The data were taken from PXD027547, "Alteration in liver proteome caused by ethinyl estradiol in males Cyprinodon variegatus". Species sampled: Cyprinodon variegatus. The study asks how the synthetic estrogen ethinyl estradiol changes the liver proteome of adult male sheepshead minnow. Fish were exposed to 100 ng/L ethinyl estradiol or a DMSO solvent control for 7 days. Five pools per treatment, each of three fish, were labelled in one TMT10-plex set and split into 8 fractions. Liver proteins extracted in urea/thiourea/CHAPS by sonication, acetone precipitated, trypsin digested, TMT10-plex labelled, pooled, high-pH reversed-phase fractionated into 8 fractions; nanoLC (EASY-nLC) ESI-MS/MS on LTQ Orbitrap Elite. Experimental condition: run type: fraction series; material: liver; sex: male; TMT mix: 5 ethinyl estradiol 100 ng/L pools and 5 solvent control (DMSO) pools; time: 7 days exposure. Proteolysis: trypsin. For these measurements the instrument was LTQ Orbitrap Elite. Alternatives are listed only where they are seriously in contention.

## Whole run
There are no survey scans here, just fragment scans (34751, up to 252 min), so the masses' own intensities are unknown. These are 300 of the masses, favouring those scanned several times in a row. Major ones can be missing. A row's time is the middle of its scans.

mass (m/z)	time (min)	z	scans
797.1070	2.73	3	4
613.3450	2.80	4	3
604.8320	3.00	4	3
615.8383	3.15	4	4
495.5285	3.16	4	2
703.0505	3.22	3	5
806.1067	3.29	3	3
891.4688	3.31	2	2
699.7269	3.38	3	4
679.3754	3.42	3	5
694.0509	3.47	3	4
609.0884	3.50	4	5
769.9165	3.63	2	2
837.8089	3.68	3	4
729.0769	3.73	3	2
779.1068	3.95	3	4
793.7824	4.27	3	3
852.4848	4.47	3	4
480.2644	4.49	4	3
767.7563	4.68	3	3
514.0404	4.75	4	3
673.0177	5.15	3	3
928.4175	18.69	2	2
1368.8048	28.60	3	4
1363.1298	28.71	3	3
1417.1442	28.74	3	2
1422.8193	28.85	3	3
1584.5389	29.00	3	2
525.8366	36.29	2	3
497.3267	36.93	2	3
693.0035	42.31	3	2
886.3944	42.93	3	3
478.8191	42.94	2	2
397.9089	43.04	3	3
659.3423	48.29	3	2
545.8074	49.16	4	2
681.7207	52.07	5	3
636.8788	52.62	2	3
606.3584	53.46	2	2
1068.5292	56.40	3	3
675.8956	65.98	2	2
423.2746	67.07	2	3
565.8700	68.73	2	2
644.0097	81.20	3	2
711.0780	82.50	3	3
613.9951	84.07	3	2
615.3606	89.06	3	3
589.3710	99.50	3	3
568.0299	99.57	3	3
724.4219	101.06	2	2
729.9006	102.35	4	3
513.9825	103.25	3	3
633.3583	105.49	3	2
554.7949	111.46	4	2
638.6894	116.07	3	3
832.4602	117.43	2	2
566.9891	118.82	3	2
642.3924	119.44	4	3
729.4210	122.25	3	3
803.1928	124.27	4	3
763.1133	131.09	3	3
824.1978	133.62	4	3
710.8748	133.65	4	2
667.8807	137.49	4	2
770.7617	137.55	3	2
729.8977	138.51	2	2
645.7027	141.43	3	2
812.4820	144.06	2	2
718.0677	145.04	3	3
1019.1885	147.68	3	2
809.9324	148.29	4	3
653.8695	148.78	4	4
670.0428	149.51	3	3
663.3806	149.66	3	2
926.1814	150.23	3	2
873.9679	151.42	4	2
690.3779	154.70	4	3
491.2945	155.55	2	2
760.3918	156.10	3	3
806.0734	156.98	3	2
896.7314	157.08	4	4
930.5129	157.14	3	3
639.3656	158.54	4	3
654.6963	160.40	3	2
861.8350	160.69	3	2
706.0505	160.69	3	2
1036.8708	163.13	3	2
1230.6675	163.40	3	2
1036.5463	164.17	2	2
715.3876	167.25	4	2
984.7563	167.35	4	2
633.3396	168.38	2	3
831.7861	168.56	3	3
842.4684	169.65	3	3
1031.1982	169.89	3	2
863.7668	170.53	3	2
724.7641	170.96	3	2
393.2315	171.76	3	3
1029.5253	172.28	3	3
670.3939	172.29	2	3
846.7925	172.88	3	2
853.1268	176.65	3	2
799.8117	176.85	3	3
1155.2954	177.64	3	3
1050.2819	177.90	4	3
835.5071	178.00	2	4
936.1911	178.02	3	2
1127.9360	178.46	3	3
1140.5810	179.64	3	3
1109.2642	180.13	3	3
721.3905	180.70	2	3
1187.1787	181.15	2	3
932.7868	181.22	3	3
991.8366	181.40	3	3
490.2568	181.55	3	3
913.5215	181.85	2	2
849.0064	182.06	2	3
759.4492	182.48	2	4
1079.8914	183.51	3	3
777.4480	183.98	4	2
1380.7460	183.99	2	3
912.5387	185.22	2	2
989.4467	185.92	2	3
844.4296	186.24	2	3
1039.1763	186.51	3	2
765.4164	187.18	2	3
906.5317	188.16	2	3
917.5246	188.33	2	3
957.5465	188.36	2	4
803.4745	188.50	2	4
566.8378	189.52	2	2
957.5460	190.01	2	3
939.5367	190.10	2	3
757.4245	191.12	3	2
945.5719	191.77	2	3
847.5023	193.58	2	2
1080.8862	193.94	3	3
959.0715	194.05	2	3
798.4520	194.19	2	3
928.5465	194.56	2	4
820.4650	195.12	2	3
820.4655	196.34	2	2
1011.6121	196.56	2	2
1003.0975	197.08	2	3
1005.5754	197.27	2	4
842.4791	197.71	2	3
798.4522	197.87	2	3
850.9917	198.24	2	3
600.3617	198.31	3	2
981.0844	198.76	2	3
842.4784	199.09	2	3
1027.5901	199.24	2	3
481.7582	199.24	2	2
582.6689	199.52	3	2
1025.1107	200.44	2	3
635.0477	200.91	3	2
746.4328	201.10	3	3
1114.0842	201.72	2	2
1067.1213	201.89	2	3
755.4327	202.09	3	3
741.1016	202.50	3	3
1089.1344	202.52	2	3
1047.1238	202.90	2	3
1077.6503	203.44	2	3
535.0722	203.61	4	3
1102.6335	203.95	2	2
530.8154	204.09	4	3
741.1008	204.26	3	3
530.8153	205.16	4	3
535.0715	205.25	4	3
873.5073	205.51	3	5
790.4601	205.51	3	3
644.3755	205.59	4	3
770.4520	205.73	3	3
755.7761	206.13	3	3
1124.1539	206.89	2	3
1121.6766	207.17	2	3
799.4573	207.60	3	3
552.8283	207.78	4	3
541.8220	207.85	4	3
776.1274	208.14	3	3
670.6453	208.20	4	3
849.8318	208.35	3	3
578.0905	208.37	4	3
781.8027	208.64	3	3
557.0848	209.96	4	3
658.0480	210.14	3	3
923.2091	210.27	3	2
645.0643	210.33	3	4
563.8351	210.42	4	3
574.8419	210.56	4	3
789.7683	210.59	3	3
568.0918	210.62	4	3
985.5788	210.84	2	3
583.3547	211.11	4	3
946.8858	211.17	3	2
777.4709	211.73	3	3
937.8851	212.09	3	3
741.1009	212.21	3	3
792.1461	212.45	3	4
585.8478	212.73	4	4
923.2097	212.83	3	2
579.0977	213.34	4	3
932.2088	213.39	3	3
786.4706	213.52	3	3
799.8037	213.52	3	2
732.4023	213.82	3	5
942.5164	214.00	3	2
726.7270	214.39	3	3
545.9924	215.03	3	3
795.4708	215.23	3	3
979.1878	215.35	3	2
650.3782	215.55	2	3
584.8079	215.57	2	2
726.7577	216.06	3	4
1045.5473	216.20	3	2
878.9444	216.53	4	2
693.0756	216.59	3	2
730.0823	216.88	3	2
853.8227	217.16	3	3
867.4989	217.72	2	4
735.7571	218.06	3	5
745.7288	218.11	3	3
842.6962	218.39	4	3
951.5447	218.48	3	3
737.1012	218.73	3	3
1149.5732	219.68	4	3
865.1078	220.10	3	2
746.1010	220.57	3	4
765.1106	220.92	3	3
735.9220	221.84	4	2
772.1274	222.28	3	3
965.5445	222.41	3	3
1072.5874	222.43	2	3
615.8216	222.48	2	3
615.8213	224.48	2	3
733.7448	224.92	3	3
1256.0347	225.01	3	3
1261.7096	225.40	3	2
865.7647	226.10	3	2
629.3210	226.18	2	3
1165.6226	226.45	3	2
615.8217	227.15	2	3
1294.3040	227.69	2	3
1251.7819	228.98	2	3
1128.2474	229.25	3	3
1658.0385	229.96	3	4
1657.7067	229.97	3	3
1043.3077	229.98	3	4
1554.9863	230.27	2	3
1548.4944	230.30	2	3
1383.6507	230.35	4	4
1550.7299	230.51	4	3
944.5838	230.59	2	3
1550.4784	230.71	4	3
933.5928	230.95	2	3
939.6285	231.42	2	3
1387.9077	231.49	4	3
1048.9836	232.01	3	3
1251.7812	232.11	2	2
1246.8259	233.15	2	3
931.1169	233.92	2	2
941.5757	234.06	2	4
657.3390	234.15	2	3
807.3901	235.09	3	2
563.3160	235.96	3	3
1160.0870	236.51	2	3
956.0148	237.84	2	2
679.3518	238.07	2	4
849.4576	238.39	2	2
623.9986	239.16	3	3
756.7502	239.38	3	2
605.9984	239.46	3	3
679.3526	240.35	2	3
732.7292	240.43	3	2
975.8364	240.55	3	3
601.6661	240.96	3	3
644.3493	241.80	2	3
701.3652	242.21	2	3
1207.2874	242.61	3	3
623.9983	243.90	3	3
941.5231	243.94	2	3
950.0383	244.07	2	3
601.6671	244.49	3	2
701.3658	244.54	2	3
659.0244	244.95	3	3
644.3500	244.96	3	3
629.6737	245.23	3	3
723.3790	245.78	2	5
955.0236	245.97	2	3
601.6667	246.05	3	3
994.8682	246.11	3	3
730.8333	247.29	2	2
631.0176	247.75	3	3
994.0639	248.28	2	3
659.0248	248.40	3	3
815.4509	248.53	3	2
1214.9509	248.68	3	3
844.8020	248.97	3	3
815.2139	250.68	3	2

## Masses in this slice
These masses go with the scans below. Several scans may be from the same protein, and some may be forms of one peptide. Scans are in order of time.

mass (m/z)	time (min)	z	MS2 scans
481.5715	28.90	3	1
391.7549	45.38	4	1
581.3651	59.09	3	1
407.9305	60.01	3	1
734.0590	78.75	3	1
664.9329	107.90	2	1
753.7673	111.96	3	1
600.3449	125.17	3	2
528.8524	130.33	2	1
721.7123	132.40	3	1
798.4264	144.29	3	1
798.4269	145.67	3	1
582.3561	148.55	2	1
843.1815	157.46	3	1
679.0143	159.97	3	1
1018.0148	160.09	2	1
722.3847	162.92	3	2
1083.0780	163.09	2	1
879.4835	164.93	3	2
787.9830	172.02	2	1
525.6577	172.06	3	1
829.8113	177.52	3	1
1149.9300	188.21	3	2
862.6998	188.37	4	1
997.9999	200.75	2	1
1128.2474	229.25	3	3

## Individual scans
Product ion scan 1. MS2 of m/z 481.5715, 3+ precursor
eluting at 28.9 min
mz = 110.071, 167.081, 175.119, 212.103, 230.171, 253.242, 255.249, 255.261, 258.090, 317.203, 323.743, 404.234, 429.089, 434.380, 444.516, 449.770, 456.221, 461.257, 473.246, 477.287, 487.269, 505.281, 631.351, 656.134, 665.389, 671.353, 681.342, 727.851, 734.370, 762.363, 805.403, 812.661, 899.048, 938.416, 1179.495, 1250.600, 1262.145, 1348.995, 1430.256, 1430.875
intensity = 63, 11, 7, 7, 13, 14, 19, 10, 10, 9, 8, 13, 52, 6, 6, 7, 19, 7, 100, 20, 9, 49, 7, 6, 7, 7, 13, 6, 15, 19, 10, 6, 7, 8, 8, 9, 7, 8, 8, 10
Ranking:
* [TMT6plex]-SSTPC[Carbamidomethyl]AHPNSR, probability 0.99
Source protein: phosphoenolpyruvate carboxykinase (GTP) (A0A3Q2FEZ2)
Interpreted peaks: 110.07 (immonium H) | 175.12 (y1) | 212.10 (int. PN) | 230.17 (tag ion) | 258.09 (int. PC[Carbamidomethyl]) | 317.20 (b1) | 404.23 (b2) | 456.22 (y4-NH3) | 473.25 (y4) | 477.29 (a3) | 487.27 (b3-H2O) | 505.28 (b3) | 681.34 (y6) | 734.37 (a5) | 762.36 (b5) | 938.42 (y8)

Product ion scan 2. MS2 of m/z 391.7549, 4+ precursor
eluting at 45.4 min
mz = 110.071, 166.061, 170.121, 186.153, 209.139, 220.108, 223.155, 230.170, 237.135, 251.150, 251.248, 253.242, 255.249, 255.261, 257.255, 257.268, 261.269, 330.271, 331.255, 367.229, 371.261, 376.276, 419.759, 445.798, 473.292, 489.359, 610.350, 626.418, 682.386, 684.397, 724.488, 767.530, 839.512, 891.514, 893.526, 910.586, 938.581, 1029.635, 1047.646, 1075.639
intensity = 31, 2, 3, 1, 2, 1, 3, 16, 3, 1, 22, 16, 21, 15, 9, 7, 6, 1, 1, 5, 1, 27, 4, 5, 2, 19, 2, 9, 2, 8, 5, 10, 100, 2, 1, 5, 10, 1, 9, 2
Ranking:
* [TMT6plex]-HK[TMT6plex]DVHIK[TMT6plex], probability 0.99
Source protein: 3-hydroxyanthranilate 3,4-dioxygenase (HAAO, A0A3Q2D658)
Interpreted peaks: 110.07 (immonium H) | 209.14 (int. VH-CO) | 223.16 (int. HI-CO) | 230.17 (tag ion) | 237.14 (int. VH) | 251.15 (int. HI) | 367.23 (b1) | 376.28 (y1) | 473.29 (int. K[TMT6plex]D) | 489.36 (y2) | 626.42 (y3) | 724.49 (b2) | 839.51 (b3) | 910.59 (a4) | 938.58 (b4) | 1047.65 (a5) | 1075.64 (b5)

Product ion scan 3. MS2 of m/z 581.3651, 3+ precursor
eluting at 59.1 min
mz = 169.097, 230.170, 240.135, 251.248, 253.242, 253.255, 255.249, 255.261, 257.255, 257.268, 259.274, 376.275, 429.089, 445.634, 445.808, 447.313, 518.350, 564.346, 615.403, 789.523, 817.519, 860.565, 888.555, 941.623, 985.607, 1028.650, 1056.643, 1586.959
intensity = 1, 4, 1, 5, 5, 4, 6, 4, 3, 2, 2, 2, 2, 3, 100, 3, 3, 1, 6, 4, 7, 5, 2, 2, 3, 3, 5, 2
Ranking:
* [TMT6plex]-K[TMT6plex]TEAPAAPAAK[TMT6plex], probability 0.99
Source protein: Brain abundant, membrane attached signal protein 1 (A0A3Q2E2R3)
Interpreted peaks: 230.17 (tag ion) | 376.28 (y1) | 447.31 (y2) | 518.35 (y3) | 564.35 (b7^2) | 615.40 (y4) | 789.52 (a3) | 817.52 (b3) | 860.57 (a4) | 888.56 (b4) | 985.61 (b5) | 1028.65 (a6) | 1056.64 (b6)

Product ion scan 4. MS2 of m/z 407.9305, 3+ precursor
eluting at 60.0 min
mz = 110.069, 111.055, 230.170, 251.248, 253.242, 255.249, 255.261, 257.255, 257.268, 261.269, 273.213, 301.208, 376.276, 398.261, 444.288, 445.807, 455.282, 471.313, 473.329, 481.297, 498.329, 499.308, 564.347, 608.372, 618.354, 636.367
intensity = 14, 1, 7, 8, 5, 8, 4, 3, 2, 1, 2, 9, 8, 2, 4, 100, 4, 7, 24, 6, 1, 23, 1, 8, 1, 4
Ranking:
* [TMT6plex]-APTHLPK[TMT6plex], probability 0.95
Source protein: phosphoenolpyruvate carboxykinase (GTP) (A0A3Q2FEZ2)
Interpreted peaks: 110.07 (immonium H) | 230.17 (tag ion) | 273.21 (a1) | 301.21 (b1) | 376.28 (y1) | 398.26 (b2) | 471.31 (a3) | 473.33 (y2) | 481.30 (b3-H2O) | 499.31 (b3) | 608.37 (a4) | 618.35 (b4-H2O) | 636.37 (b4)

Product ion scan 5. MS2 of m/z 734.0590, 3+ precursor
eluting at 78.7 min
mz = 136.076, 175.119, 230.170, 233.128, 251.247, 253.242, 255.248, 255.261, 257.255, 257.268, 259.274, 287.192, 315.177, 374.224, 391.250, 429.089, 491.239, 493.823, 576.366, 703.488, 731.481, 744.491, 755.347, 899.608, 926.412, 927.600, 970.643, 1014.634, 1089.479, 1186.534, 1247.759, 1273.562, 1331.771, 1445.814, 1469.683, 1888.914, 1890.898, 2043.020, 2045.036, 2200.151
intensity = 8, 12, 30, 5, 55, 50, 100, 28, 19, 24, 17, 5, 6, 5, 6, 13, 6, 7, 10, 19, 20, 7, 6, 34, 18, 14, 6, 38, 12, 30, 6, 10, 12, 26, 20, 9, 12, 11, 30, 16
Ranking:
* [TMT6plex]-GSK[TMT6plex]PVSPYGNYTGQMR, probability 0.99
Source protein: G protein-coupled receptor, class C, group 5, member C (A0A3Q2D682)
Interpreted peaks: 136.08 (immonium Y) | 175.12 (y1) | 230.17 (tag ion) | 287.19 (b1) | 374.22 (b2) | 491.24 (y4) | 703.49 (a3) | 731.48 (b3) | 755.35 (y6) | 899.61 (a5) | 926.41 (y8) | 927.60 (b5) | 1014.63 (b6) | 1089.48 (y9) | 1186.53 (y10) | 1273.56 (y11) | 1331.77 (b9) | 1445.81 (b10) | 1469.68 (y13) | 2200.15 (p)

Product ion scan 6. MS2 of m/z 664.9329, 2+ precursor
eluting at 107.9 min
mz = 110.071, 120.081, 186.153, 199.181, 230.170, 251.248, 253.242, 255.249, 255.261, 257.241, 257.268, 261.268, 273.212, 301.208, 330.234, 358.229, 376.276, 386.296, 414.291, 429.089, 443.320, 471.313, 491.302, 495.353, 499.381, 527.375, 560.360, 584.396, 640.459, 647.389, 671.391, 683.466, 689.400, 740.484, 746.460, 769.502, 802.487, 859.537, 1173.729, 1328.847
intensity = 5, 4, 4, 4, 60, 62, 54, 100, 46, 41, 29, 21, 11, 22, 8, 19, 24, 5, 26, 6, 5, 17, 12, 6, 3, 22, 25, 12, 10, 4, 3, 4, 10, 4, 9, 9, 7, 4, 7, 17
Ranking:
* [TMT6plex]-ALIIEPSK[TMT6plex], probability 0.99
Source protein: ATP-dependent RNA helicase (A0A3Q2EGR0)
Interpreted peaks: 230.17 (tag ion) | 273.21 (a1) | 301.21 (b1) | 376.28 (y1) | 386.30 (a2) | 414.29 (b2) | 499.38 (a3) | 527.38 (b3) | 560.36 (y3) | 640.46 (b4) | 671.39 (y4-H2O) | 689.40 (y4) | 769.50 (b5) | 802.49 (y5) | 1328.85 (p)

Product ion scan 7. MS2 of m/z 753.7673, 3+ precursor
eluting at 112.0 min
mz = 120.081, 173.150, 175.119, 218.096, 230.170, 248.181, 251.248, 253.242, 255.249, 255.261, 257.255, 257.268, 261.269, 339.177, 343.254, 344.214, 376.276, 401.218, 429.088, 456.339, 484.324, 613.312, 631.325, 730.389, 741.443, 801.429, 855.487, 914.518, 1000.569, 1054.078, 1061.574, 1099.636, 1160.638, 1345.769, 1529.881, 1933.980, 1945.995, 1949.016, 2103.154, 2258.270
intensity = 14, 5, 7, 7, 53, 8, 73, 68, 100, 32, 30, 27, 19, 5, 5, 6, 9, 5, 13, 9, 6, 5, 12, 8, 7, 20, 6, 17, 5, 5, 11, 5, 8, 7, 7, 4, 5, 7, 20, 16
Ranking:
* [TMT6plex]-NEGTVALFVVQNPERK[TMT6plex], probability 0.99
Source protein: 3-hydroxyanthranilate 3,4-dioxygenase (HAAO, A0A3Q2D658)
Interpreted peaks: 120.08 (immonium F) | 230.17 (tag ion) | 344.21 (b1) | 376.28 (y1) | 613.31 (b4-H2O) | 631.33 (b4) | 730.39 (b5) | 741.44 (y4-NH3) | 801.43 (b6) | 855.49 (y5-NH3) | 914.52 (b7) | 1000.57 (y6) | 1061.57 (b8) | 1099.64 (y7) | 1160.64 (b9) | 1345.77 (y9) | 1529.88 (y11)

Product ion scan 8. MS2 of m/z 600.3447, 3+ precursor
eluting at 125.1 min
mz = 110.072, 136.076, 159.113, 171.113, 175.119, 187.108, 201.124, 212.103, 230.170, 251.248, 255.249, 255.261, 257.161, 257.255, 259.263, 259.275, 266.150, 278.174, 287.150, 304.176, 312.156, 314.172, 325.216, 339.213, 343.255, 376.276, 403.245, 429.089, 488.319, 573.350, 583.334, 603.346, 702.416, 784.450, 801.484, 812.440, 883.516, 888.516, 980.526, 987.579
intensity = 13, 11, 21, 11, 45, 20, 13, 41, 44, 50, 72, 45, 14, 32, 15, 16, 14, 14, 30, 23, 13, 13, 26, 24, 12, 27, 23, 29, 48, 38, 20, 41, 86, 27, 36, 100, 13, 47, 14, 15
Ranking: unidentified

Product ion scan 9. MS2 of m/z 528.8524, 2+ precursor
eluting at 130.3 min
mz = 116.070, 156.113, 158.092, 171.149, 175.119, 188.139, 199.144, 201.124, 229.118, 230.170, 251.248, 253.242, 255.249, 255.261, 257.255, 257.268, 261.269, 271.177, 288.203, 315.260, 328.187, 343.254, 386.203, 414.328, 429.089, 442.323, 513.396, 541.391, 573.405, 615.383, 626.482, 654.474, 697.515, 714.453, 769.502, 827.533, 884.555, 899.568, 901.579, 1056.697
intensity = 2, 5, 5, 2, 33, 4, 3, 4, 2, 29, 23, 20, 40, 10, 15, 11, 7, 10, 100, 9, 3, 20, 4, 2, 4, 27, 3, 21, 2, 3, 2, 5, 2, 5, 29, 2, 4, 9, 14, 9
Ranking:
* [TMT6plex]-LVVLDIR, probability 0.99
Source protein: Proteasome activator complex subunit 1 (A0A3Q2CAW6)
Interpreted peaks: 158.09 (y1-NH3) | 171.15 (int. VV-CO) | 175.12 (y1) | 199.14 (int. VV) | 201.12 (int. LD-CO) | 229.12 (int. LD) | 230.17 (tag ion) | 271.18 (y2-NH3) | 288.20 (y2) | 315.26 (a1) | 328.19 (int. VLD) | 343.25 (b1) | 386.20 (y3-NH3) | 414.33 (a2) | 442.32 (b2) | 513.40 (a3) | 541.39 (b3) | 615.38 (y5) | 626.48 (a4) | 654.47 (b4) | 714.45 (y6) | 769.50 (b5) | 1056.70 (p)

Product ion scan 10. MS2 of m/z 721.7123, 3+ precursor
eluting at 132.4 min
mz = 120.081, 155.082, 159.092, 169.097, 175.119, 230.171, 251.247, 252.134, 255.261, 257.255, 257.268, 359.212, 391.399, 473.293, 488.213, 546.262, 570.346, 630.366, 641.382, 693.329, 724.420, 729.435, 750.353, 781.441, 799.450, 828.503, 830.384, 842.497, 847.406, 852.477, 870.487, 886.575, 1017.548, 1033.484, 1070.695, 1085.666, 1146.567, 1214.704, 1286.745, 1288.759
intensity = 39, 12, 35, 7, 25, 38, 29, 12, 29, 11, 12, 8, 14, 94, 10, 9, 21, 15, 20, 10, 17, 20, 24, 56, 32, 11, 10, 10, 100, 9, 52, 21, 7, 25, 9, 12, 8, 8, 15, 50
Ranking:
* K[TMT6plex]DPATGAFLWPGFGENAR, probability 0.99
Source protein: phosphoenolpyruvate carboxykinase (GTP) (A0A3Q2FEZ2)
Interpreted peaks: 120.08 (immonium F) | 155.08 (int. PG) | 159.09 (immonium W) | 169.10 (int. PA) | 175.12 (y1) | 230.17 (tag ion) | 473.29 (b2) | 488.21 (int. PGFGE) | 546.26 (y5) | 570.35 (b3) | 641.38 (b4) | 693.33 (y6) | 724.42 (b5-H2O) | 750.35 (y7) | 781.44 (b6-H2O) | 799.45 (b6) | 830.38 (y8-NH3) | 842.50 (a7) | 847.41 (y8) | 852.48 (b7-H2O) | 870.49 (b7) | 1017.55 (b8) | 1033.48 (y9) | 1146.57 (y10)

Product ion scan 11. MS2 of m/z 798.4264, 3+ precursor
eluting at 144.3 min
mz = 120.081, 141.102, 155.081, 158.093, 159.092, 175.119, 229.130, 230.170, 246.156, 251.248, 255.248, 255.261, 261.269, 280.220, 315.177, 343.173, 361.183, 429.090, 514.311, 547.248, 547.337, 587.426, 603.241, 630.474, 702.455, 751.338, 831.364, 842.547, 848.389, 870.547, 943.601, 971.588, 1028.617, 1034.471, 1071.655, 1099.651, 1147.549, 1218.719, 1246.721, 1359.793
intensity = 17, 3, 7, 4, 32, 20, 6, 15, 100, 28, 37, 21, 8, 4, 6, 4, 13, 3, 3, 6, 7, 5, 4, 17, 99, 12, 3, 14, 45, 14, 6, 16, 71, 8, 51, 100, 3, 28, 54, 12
Ranking:
* [TMT6plex]-K[TMT6plex]DPATGAFLWPGFGEN[Deamidated]AR, probability 0.99
Source protein: phosphoenolpyruvate carboxykinase (GTP) (A0A3Q2FEZ2)
Interpreted peaks: 120.08 (immonium F) | 155.08 (int. PG) | 158.09 (y1-NH3) | 159.09 (immonium W) | 175.12 (y1) | 229.13 (y2-NH3) | 230.17 (tag ion) | 246.16 (y2) | 343.17 (y3-H2O) | 361.18 (y3) | 547.25 (y5) | 587.43 (b1) | 603.24 (int. PGFGEN[Deamidated]) | 702.46 (b2) | 751.34 (y7) | 831.36 (y8-NH3) | 842.55 (a4) | 848.39 (y8) | 870.55 (b4) | 943.60 (a5) | 971.59 (b5) | 1028.62 (b6) | 1034.47 (y9) | 1071.66 (a7) | 1099.65 (b7) | 1147.55 (y10) | 1218.72 (a8) | 1246.72 (b8) | 1359.79 (b9)

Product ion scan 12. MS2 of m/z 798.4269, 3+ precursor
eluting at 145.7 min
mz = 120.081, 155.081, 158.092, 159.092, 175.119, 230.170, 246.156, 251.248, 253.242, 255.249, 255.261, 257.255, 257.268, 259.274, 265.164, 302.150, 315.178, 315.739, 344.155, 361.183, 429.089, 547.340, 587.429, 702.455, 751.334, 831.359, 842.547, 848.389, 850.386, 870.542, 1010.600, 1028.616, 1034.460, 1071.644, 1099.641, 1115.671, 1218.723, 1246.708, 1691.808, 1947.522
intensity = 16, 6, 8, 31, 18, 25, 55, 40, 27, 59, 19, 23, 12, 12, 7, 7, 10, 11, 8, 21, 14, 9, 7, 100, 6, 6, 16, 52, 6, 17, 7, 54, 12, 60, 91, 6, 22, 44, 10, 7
The same precursor as scan 11. Shared peaks include scan 11's b7, b8, y1, y2, y3, y7, y8 and y9.
Ranking:
* [TMT6plex]-K[TMT6plex]DPATGAFLWPGFGEN[Deamidated]AR, probability 0.99
Source protein: phosphoenolpyruvate carboxykinase (GTP) (A0A3Q2FEZ2)
Interpreted peaks: 120.08 (immonium F) | 155.08 (int. PG) | 158.09 (y1-NH3) | 159.09 (immonium W) | 175.12 (y1) | 230.17 (tag ion) | 246.16 (y2) | 302.15 (int. PGF) | 344.16 (y3-NH3) | 361.18 (y3) | 587.43 (b1) | 702.46 (b2) | 751.33 (y7) | 831.36 (y8-NH3) | 842.55 (a4) | 848.39 (y8) | 870.54 (b4) | 1010.60 (b6-H2O) | 1028.62 (b6) | 1034.46 (y9) | 1099.64 (b7) | 1218.72 (a8) | 1246.71 (b8) | 1691.81 (y16)

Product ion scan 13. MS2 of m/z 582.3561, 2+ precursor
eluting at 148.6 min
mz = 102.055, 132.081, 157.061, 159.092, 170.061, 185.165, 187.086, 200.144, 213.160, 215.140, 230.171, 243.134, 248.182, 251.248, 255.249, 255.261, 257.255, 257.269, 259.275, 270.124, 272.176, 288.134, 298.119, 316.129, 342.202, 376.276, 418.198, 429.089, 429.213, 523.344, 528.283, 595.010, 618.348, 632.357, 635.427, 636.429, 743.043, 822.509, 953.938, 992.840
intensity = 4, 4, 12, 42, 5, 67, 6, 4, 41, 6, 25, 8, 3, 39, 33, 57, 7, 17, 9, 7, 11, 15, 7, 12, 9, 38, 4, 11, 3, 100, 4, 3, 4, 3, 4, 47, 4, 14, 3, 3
Ranking:
* VLEWIFK[TMT6plex], probability 0.98
Source protein: phosphoenolpyruvate carboxykinase (GTP) (A0A3Q2FEZ2)
Interpreted peaks: 102.06 (immonium E) | 159.09 (immonium W) | 185.17 (a2) | 213.16 (b2) | 215.14 (int. LE-CO) | 230.17 (tag ion) | 243.13 (int. LE) | 288.13 (int. EW-CO) | 298.12 (int. EW-H2O) | 316.13 (int. EW) | 342.20 (b3) | 376.28 (y1) | 429.21 (int. LEW) | 523.34 (y2) | 528.28 (b4) | 636.43 (y3) | 822.51 (y4)

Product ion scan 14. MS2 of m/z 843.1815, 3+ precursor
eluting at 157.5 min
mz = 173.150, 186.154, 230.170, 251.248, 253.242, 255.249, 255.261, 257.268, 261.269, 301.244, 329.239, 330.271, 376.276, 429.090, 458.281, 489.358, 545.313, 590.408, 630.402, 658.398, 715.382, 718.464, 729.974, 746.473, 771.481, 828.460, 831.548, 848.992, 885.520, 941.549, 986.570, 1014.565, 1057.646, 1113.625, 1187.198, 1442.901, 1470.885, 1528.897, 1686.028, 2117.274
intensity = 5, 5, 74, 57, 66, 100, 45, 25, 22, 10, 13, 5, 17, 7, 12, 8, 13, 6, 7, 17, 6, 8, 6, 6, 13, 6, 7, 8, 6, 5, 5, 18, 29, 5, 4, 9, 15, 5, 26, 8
Ranking:
* [TMT6plex]-VESLLNEVK[TMT6plex]PEIQTLK[TMT6plex], probability 0.99
Source protein: Proteasome activator complex subunit 1 (A0A3Q2CAW6)
Interpreted peaks: 230.17 (tag ion) | 301.24 (a1) | 329.24 (b1) | 376.28 (y1) | 458.28 (b2) | 489.36 (y2) | 545.31 (b3) | 590.41 (y3) | 630.40 (a4) | 658.40 (b4) | 718.46 (y4) | 771.48 (b5) | 831.55 (y5) | 848.99 (b11^2) | 885.52 (b6) | 986.57 (a7) | 1014.57 (b7) | 1057.65 (y7) | 1113.63 (b8) | 1442.90 (a9) | 1470.89 (b9)

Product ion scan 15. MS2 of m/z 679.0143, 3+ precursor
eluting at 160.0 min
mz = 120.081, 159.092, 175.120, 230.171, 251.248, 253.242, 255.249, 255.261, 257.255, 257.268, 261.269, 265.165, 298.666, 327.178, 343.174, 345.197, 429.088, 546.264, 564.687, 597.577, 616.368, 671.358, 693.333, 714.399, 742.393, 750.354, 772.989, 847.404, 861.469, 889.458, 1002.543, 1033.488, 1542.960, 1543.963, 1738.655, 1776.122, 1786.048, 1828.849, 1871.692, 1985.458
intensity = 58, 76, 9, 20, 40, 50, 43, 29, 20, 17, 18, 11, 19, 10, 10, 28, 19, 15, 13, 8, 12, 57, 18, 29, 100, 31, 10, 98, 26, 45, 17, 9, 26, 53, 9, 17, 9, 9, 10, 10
Relative to scan 10, the neutral mass is about 128.09 Da lighter. Shared peaks include scan 10's y1, y5, y6, y7, y8 and y9. Shifted by that mass: scan 10's b2 to 345.20 (b1 here), b6 to 671.36 (b5 here), b7 to 742.39 (b6 here), b8 to 889.46 (b7 here).
Ranking:
* [TMT6plex]-DPATGAFLWPGFGENAR, probability 0.99
Source protein: phosphoenolpyruvate carboxykinase (GTP) (A0A3Q2FEZ2)
Interpreted peaks: 120.08 (immonium F) | 159.09 (immonium W) | 175.12 (y1) | 230.17 (tag ion) | 343.17 (y3-NH3) | 345.20 (b1) | 546.26 (y5) | 671.36 (b5) | 693.33 (y6) | 714.40 (a6) | 742.39 (b6) | 750.35 (y7) | 847.40 (y8) | 861.47 (a7) | 889.46 (b7) | 1002.54 (b8) | 1033.49 (y9)

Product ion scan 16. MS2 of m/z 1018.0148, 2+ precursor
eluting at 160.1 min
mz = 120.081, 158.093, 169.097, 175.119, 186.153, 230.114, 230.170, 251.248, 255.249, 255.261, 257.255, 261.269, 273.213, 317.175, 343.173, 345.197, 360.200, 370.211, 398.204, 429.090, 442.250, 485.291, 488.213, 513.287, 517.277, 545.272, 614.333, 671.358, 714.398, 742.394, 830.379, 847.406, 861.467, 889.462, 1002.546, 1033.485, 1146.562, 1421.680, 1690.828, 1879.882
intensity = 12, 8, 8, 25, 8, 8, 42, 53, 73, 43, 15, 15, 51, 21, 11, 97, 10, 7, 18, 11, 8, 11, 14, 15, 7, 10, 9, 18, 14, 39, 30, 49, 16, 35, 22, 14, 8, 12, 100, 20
The same neutral mass as scan 15, at another charge and at about the same time. Recurring here: scan 15's b1, b5, b6, b7, b8, y1, y8 and y9.
Ranking:
* [TMT6plex]-DPATGAFLWPGFGENAR, probability 0.99
Source protein: phosphoenolpyruvate carboxykinase (GTP) (A0A3Q2FEZ2)
Interpreted peaks: 120.08 (immonium F) | 158.09 (y1-NH3) | 169.10 (int. PA) | 175.12 (y1) | 230.11 (int. ATG) | 230.17 (tag ion) | 343.17 (y3-NH3) | 345.20 (b1) | 360.20 (y3) | 398.20 (int. PATGA) | 442.25 (b2) | 485.29 (a3) | 488.21 (int. PGFGE) | 513.29 (b3) | 545.27 (int. PATGAF) | 614.33 (b4) | 671.36 (b5) | 714.40 (a6) | 742.39 (b6) | 830.38 (y8-NH3) | 847.41 (y8) | 861.47 (a7) | 889.46 (b7) | 1002.55 (b8) | 1033.49 (y9) | 1146.56 (y10) | 1690.83 (y16)

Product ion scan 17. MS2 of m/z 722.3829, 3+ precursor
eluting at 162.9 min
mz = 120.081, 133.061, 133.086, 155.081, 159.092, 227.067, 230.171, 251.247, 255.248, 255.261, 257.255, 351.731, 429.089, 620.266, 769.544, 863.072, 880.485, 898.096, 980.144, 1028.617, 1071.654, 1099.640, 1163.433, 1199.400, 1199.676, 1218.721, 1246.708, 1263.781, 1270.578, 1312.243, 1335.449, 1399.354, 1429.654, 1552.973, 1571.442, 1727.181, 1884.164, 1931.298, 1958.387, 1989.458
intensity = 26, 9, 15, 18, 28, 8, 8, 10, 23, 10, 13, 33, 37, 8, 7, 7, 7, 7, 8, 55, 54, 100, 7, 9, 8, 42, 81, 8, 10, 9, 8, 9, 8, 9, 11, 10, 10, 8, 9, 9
Ranking:
* [TMT6plex]-K[TMT6plex]DPATGAFLWPGFGEN, probability 0.25
* another sequence or form, probability 0.75
Source protein: phosphoenolpyruvate carboxykinase (GTP) (A0A3Q2FEZ2), if the peptide is right
Interpreted peaks: 120.08 (immonium F) | 133.06 (y1) | 155.08 (int. PG) | 159.09 (immonium W) | 230.17 (tag ion) | 351.73 (b2^2) | 620.27 (y6) | 1028.62 (b6) | 1071.65 (a7) | 1099.64 (b7) | 1218.72 (a8) | 1246.71 (b8)

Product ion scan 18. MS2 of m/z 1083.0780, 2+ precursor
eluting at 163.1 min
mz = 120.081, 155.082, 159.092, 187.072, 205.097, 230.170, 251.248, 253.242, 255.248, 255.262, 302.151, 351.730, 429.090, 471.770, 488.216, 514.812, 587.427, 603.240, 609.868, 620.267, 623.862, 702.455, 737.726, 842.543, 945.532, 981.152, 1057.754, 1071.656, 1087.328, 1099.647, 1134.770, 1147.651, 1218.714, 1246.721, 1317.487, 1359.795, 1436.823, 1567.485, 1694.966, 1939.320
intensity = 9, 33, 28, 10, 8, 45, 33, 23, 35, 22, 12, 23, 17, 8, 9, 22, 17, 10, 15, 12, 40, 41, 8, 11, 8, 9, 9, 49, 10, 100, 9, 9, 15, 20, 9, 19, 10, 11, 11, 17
Compared with scan 11, this peptide measures about 228.12 Da lighter. The peaks in common include that scan's b1, b2, b7, b8 and b9. Moved by the same mass: that scan's y8 to 620.27 (y6 here).
Ranking:
* [TMT6plex]-K[TMT6plex]DPATGAFLWPGFGEN, probability 0.90
Source protein: phosphoenolpyruvate carboxykinase (GTP) (A0A3Q2FEZ2)
Interpreted peaks: 120.08 (immonium F) | 159.09 (immonium W) | 230.17 (tag ion) | 302.15 (int. PGF) | 488.22 (int. PGFGE) | 587.43 (b1) | 603.24 (y6-NH3) | 620.27 (y6) | 623.86 (b8^2) | 702.46 (b2) | 1071.66 (a7) | 1099.65 (b7) | 1246.72 (b8) | 1359.80 (b9)

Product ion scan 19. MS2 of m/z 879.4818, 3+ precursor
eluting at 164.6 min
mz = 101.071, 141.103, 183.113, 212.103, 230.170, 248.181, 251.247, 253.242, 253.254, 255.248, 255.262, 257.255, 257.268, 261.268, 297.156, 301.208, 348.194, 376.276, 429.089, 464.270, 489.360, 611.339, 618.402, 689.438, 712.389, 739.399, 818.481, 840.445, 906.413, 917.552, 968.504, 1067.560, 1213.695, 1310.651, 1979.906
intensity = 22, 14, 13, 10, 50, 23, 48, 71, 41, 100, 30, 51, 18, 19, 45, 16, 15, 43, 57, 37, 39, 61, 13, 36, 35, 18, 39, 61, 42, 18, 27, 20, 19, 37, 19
Ranking:
* [TMT6plex]-AYFTQQVGADLPAQVEAELK[TMT6plex], probability 0.99
Source protein: phosphoenolpyruvate carboxykinase (GTP) (A0A3Q2FEZ2)
Interpreted peaks: 101.07 (immonium Q) | 230.17 (tag ion) | 297.16 (int. PAQ) | 301.21 (b1) | 376.28 (y1) | 464.27 (b2) | 489.36 (y2) | 611.34 (b3) | 618.40 (y3) | 689.44 (y4) | 712.39 (b4) | 818.48 (y5) | 840.45 (b5) | 917.55 (y6) | 968.50 (b6) | 1213.70 (y9) | 1310.65 (b10)

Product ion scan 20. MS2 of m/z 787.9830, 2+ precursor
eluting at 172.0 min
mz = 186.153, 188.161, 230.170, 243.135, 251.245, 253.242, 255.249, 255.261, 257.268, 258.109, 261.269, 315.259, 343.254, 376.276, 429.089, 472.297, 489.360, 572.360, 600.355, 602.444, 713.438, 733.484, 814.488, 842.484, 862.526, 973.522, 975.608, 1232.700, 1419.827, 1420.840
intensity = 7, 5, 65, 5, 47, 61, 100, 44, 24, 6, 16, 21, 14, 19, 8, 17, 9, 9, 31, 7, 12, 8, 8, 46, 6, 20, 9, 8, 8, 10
Ranking:
* [TMT6plex]-IEQLEMLLK[TMT6plex], probability 0.99
Source protein: Proteasome activator complex subunit 1 (A0A3Q2CAW6)
Interpreted peaks: 230.17 (tag ion) | 315.26 (a1) | 343.25 (b1) | 376.28 (y1) | 472.30 (b2) | 489.36 (y2) | 572.36 (a3) | 600.36 (b3) | 602.44 (y3) | 713.44 (b4) | 733.48 (y4) | 814.49 (a5) | 842.48 (b5) | 862.53 (y5) | 973.52 (b6) | 975.61 (y6)

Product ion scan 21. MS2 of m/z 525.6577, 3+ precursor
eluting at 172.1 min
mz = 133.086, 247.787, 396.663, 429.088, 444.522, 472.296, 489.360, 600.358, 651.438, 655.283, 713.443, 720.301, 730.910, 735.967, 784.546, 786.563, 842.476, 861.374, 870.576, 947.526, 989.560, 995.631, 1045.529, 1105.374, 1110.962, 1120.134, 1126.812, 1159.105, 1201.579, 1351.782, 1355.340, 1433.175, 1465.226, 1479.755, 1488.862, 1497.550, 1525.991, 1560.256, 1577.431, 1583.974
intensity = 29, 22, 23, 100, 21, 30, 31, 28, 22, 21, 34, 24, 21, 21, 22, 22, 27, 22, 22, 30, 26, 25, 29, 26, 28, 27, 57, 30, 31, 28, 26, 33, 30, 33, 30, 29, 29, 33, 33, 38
Same neutral mass as scan 20, at another charge and at about the same time. The peaks in common include that scan's b2, b3, b4, b5 and y2.
Ranking:
* [TMT6plex]-IEQLEMLLK[TMT6plex], probability 0.90
Source protein: Proteasome activator complex subunit 1 (A0A3Q2CAW6)
Interpreted peaks: 472.30 (b2) | 489.36 (y2) | 600.36 (b3) | 713.44 (b4) | 842.48 (b5)

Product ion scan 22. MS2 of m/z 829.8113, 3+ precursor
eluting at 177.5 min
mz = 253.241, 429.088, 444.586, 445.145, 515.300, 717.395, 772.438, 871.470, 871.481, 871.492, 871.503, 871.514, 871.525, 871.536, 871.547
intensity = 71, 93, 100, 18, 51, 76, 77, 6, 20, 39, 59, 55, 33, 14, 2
Ranking:
* [TMT6plex]-GIDISGVPYVINVTLPDEK[TMT6plex], probability 0.60
* another sequence or form, probability 0.40
Source protein: ATP-dependent RNA helicase (A0A3Q2EGR0), if the peptide is right
Interpreted peaks: 515.30 (b3) | 717.40 (y4) | 772.44 (b6) | 871.50 (b7)

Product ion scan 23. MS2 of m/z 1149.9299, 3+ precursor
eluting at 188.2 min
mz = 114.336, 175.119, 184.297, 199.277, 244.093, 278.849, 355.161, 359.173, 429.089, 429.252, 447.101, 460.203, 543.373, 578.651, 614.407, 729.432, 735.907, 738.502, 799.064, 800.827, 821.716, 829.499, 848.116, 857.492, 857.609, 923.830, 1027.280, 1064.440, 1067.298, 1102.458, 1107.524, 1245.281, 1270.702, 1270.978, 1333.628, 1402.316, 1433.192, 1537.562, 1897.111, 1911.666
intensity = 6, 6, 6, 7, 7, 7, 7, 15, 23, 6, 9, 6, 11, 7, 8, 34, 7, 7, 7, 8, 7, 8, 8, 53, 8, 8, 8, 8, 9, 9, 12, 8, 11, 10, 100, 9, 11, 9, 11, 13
Ranking:
* [TMT6plex]-VTIADQPFNLTSGDSLLIPEQSQFQWQR, probability 0.90
Source protein: 3-hydroxyanthranilate 3,4-dioxygenase (HAAO, A0A3Q2D658)
Interpreted peaks: 175.12 (y1) | 244.09 (int. DQ) | 355.16 (int. PEQ) | 359.17 (int. PFN) | 543.37 (b3) | 614.41 (b4) | 729.43 (b5) | 829.50 (a6) | 857.49 (b6) | 1107.52 (y8) | 1333.63 (y10)

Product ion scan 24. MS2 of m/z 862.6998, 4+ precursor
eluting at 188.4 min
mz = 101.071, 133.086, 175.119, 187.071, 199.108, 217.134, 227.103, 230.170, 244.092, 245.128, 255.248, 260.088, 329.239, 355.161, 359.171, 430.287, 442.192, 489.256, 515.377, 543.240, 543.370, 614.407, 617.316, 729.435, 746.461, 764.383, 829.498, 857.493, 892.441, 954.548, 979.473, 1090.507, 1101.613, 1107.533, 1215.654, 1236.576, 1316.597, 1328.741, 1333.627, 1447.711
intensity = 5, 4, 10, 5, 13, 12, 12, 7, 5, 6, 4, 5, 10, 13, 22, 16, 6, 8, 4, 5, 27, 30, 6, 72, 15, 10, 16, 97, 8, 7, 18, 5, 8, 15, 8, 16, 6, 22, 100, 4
Same neutral mass as scan 23, at another charge and at about the same time. Shared peaks include scan 23's b3, b4, b5, b6, y1, y8 and y10.
Ranking:
* [TMT6plex]-VTIADQPFNLTSGDSLLIPEQSQFQWQR, probability 0.99
Source protein: 3-hydroxyanthranilate 3,4-dioxygenase (HAAO, A0A3Q2D658)
Interpreted peaks: 101.07 (immonium Q) | 175.12 (y1) | 187.07 (int. AD) | 199.11 (int. PE-CO) | 217.13 (int. PF-CO) | 227.10 (int. PE) | 230.17 (tag ion) | 244.09 (int. DQ) | 245.13 (int. PF) | 260.09 (int. SGD) | 329.24 (b1) | 355.16 (int. PEQ) | 359.17 (int. PFN) | 430.29 (b2) | 442.19 (int. PEQS) | 489.26 (y3) | 515.38 (a3) | 543.37 (b3) | 614.41 (b4) | 617.32 (y4) | 729.44 (b5) | 764.38 (y5) | 829.50 (a6) | 857.49 (b6) | 892.44 (y6) | 954.55 (b7) | 979.47 (y7) | 1090.51 (y8-NH3) | 1101.61 (b8) | 1107.53 (y8) | 1215.65 (b9) | 1236.58 (y9) | 1316.60 (y10-NH3) | 1328.74 (b10) | 1333.63 (y10)

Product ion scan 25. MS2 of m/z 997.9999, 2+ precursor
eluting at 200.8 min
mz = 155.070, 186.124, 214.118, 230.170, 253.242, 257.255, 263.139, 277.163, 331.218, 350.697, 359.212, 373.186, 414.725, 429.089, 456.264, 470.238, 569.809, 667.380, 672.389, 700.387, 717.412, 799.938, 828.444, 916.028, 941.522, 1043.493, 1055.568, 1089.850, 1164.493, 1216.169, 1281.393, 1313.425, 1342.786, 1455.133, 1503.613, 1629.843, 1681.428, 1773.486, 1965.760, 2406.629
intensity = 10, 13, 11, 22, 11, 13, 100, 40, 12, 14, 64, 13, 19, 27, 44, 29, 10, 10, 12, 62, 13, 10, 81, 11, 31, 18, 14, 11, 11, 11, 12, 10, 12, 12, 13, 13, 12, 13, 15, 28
Ranking:
* [TMT6plex]-EPPFQLNTMNVMTPF, probability 0.99
Source protein: 3-hydroxyanthranilate 3,4-dioxygenase (HAAO, A0A3Q2D658)
Interpreted peaks: 186.12 (int. NV-CO) | 214.12 (int. NV) | 230.17 (tag ion) | 263.14 (y2) | 331.22 (a1) | 359.21 (b1) | 373.19 (int. PFQ) | 456.26 (b2) | 470.24 (int. PPFQ) | 672.39 (a4) | 700.39 (b4) | 828.44 (b5) | 941.52 (b6) | 1055.57 (b7)

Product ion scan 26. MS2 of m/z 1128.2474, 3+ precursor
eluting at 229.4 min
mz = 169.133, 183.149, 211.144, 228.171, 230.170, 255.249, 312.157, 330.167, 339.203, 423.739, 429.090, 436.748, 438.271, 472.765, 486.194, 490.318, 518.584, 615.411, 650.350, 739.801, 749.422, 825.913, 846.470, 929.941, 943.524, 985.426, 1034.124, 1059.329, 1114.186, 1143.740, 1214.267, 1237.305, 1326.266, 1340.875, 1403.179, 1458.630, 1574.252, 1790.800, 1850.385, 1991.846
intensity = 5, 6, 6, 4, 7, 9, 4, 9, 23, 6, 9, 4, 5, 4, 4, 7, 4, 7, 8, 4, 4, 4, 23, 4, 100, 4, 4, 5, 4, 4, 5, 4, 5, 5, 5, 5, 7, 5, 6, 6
Ranking:
* [Acetyl]-SSLPLQVNVENWITENQNAFLPPVC[Carbamidomethyl]NK[TMT6plex], probability 0.60
* another sequence or form, probability 0.40
Source protein: 3-hydroxyanthranilate 3,4-dioxygenase (HAAO, A0A3Q2D658), if the peptide is right
Interpreted peaks: 183.15 (int. LP-CO) | 211.14 (int. LP) | 230.17 (tag ion) | 312.16 (b3-H2O) | 330.17 (b3) | 339.20 (int. PLQ) | 423.74 (y5^2) | 438.27 (int. PLQV) | 486.19 (int. ENQN) | 490.32 (y2) | 650.35 (y3) | 749.42 (y4) | 846.47 (y5) | 943.52 (y6)

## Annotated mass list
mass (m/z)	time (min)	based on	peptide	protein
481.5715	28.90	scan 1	[TMT6plex]-SSTPC[Carbamidomethyl]AHPNSR	phosphoenolpyruvate carboxykinase (GTP) (A0A3Q2FEZ2)
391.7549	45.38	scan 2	[TMT6plex]-HK[TMT6plex]DVHIK[TMT6plex]	HAAO
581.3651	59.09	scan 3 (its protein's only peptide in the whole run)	[TMT6plex]-K[TMT6plex]TEAPAAPAAK[TMT6plex]	Brain abundant, membrane attached signal protein 1 (A0A3Q2E2R3) (rests on one peptide)
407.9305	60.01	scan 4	[TMT6plex]-APTHLPK[TMT6plex]	phosphoenolpyruvate carboxykinase (GTP) (A0A3Q2FEZ2)
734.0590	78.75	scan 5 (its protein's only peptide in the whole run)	[TMT6plex]-GSK[TMT6plex]PVSPYGNYTGQMR	G protein-coupled receptor, class C, group 5, member C (A0A3Q2D682) (rests on one peptide)
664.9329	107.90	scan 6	[TMT6plex]-ALIIEPSK[TMT6plex]	ATP-dependent RNA helicase (A0A3Q2EGR0)
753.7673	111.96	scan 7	[TMT6plex]-NEGTVALFVVQNPERK[TMT6plex]	HAAO
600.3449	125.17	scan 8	unknown	-
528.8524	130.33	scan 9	[TMT6plex]-LVVLDIR	Proteasome activator complex subunit 1 (A0A3Q2CAW6)
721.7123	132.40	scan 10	K[TMT6plex]DPATGAFLWPGFGENAR	phosphoenolpyruvate carboxykinase (GTP) (A0A3Q2FEZ2)
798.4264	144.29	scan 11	[TMT6plex]-K[TMT6plex]DPATGAFLWPGFGEN[Deamidated]AR	phosphoenolpyruvate carboxykinase (GTP) (A0A3Q2FEZ2)
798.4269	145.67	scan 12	[TMT6plex]-K[TMT6plex]DPATGAFLWPGFGEN[Deamidated]AR	phosphoenolpyruvate carboxykinase (GTP) (A0A3Q2FEZ2)
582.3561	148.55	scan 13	VLEWIFK[TMT6plex]	phosphoenolpyruvate carboxykinase (GTP) (A0A3Q2FEZ2)
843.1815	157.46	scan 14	[TMT6plex]-VESLLNEVK[TMT6plex]PEIQTLK[TMT6plex]	Proteasome activator complex subunit 1 (A0A3Q2CAW6)
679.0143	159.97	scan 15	[TMT6plex]-DPATGAFLWPGFGENAR	phosphoenolpyruvate carboxykinase (GTP) (A0A3Q2FEZ2)
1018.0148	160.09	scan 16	[TMT6plex]-DPATGAFLWPGFGENAR	phosphoenolpyruvate carboxykinase (GTP) (A0A3Q2FEZ2)
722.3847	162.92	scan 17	[TMT6plex]-K[TMT6plex]DPATGAFLWPGFGEN (only a guess)	phosphoenolpyruvate carboxykinase (GTP) (A0A3Q2FEZ2), if the peptide is right
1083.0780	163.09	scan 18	[TMT6plex]-K[TMT6plex]DPATGAFLWPGFGEN	phosphoenolpyruvate carboxykinase (GTP) (A0A3Q2FEZ2)
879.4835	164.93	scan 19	[TMT6plex]-AYFTQQVGADLPAQVEAELK[TMT6plex]	phosphoenolpyruvate carboxykinase (GTP) (A0A3Q2FEZ2)
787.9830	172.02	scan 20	[TMT6plex]-IEQLEMLLK[TMT6plex]	Proteasome activator complex subunit 1 (A0A3Q2CAW6)
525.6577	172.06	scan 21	[TMT6plex]-IEQLEMLLK[TMT6plex]	Proteasome activator complex subunit 1 (A0A3Q2CAW6)
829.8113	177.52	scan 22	[TMT6plex]-GIDISGVPYVINVTLPDEK[TMT6plex] (uncertain)	ATP-dependent RNA helicase (A0A3Q2EGR0), if the peptide is right
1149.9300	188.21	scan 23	[TMT6plex]-VTIADQPFNLTSGDSLLIPEQSQFQWQR	HAAO
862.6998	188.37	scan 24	[TMT6plex]-VTIADQPFNLTSGDSLLIPEQSQFQWQR	HAAO
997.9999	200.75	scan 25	[TMT6plex]-EPPFQLNTMNVMTPF	HAAO
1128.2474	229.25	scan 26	[Acetyl]-SSLPLQVNVENWITENQNAFLPPVC[Carbamidomethyl]NK[TMT6plex] (uncertain)	HAAO, if the peptide is right

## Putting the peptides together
- Scans 1, 4, 10, 11, 12, 13, 15, 16, 18 and 19: 7 peptides of phosphoenolpyruvate carboxykinase (GTP) (A0A3Q2FEZ2). These scans cover residues 403-413, 513-519, 528-552 and 608-627 of its 635 residues. Scan 17 may belong here too.
- Scans 2, 7, 23, 24 and 25: 4 peptides of 3-hydroxyanthranilate 3,4-dioxygenase (HAAO, A0A3Q2D658). These scans cover residues 75-81, 170-184 and 242-285 of its 287 residues. Scan 26 may belong here too.
- Scans 9, 14, 20 and 21: 3 peptides of Proteasome activator complex subunit 1 (A0A3Q2CAW6). These scans cover residues 37-45, 113-128 and 217-223 of its 252 residues.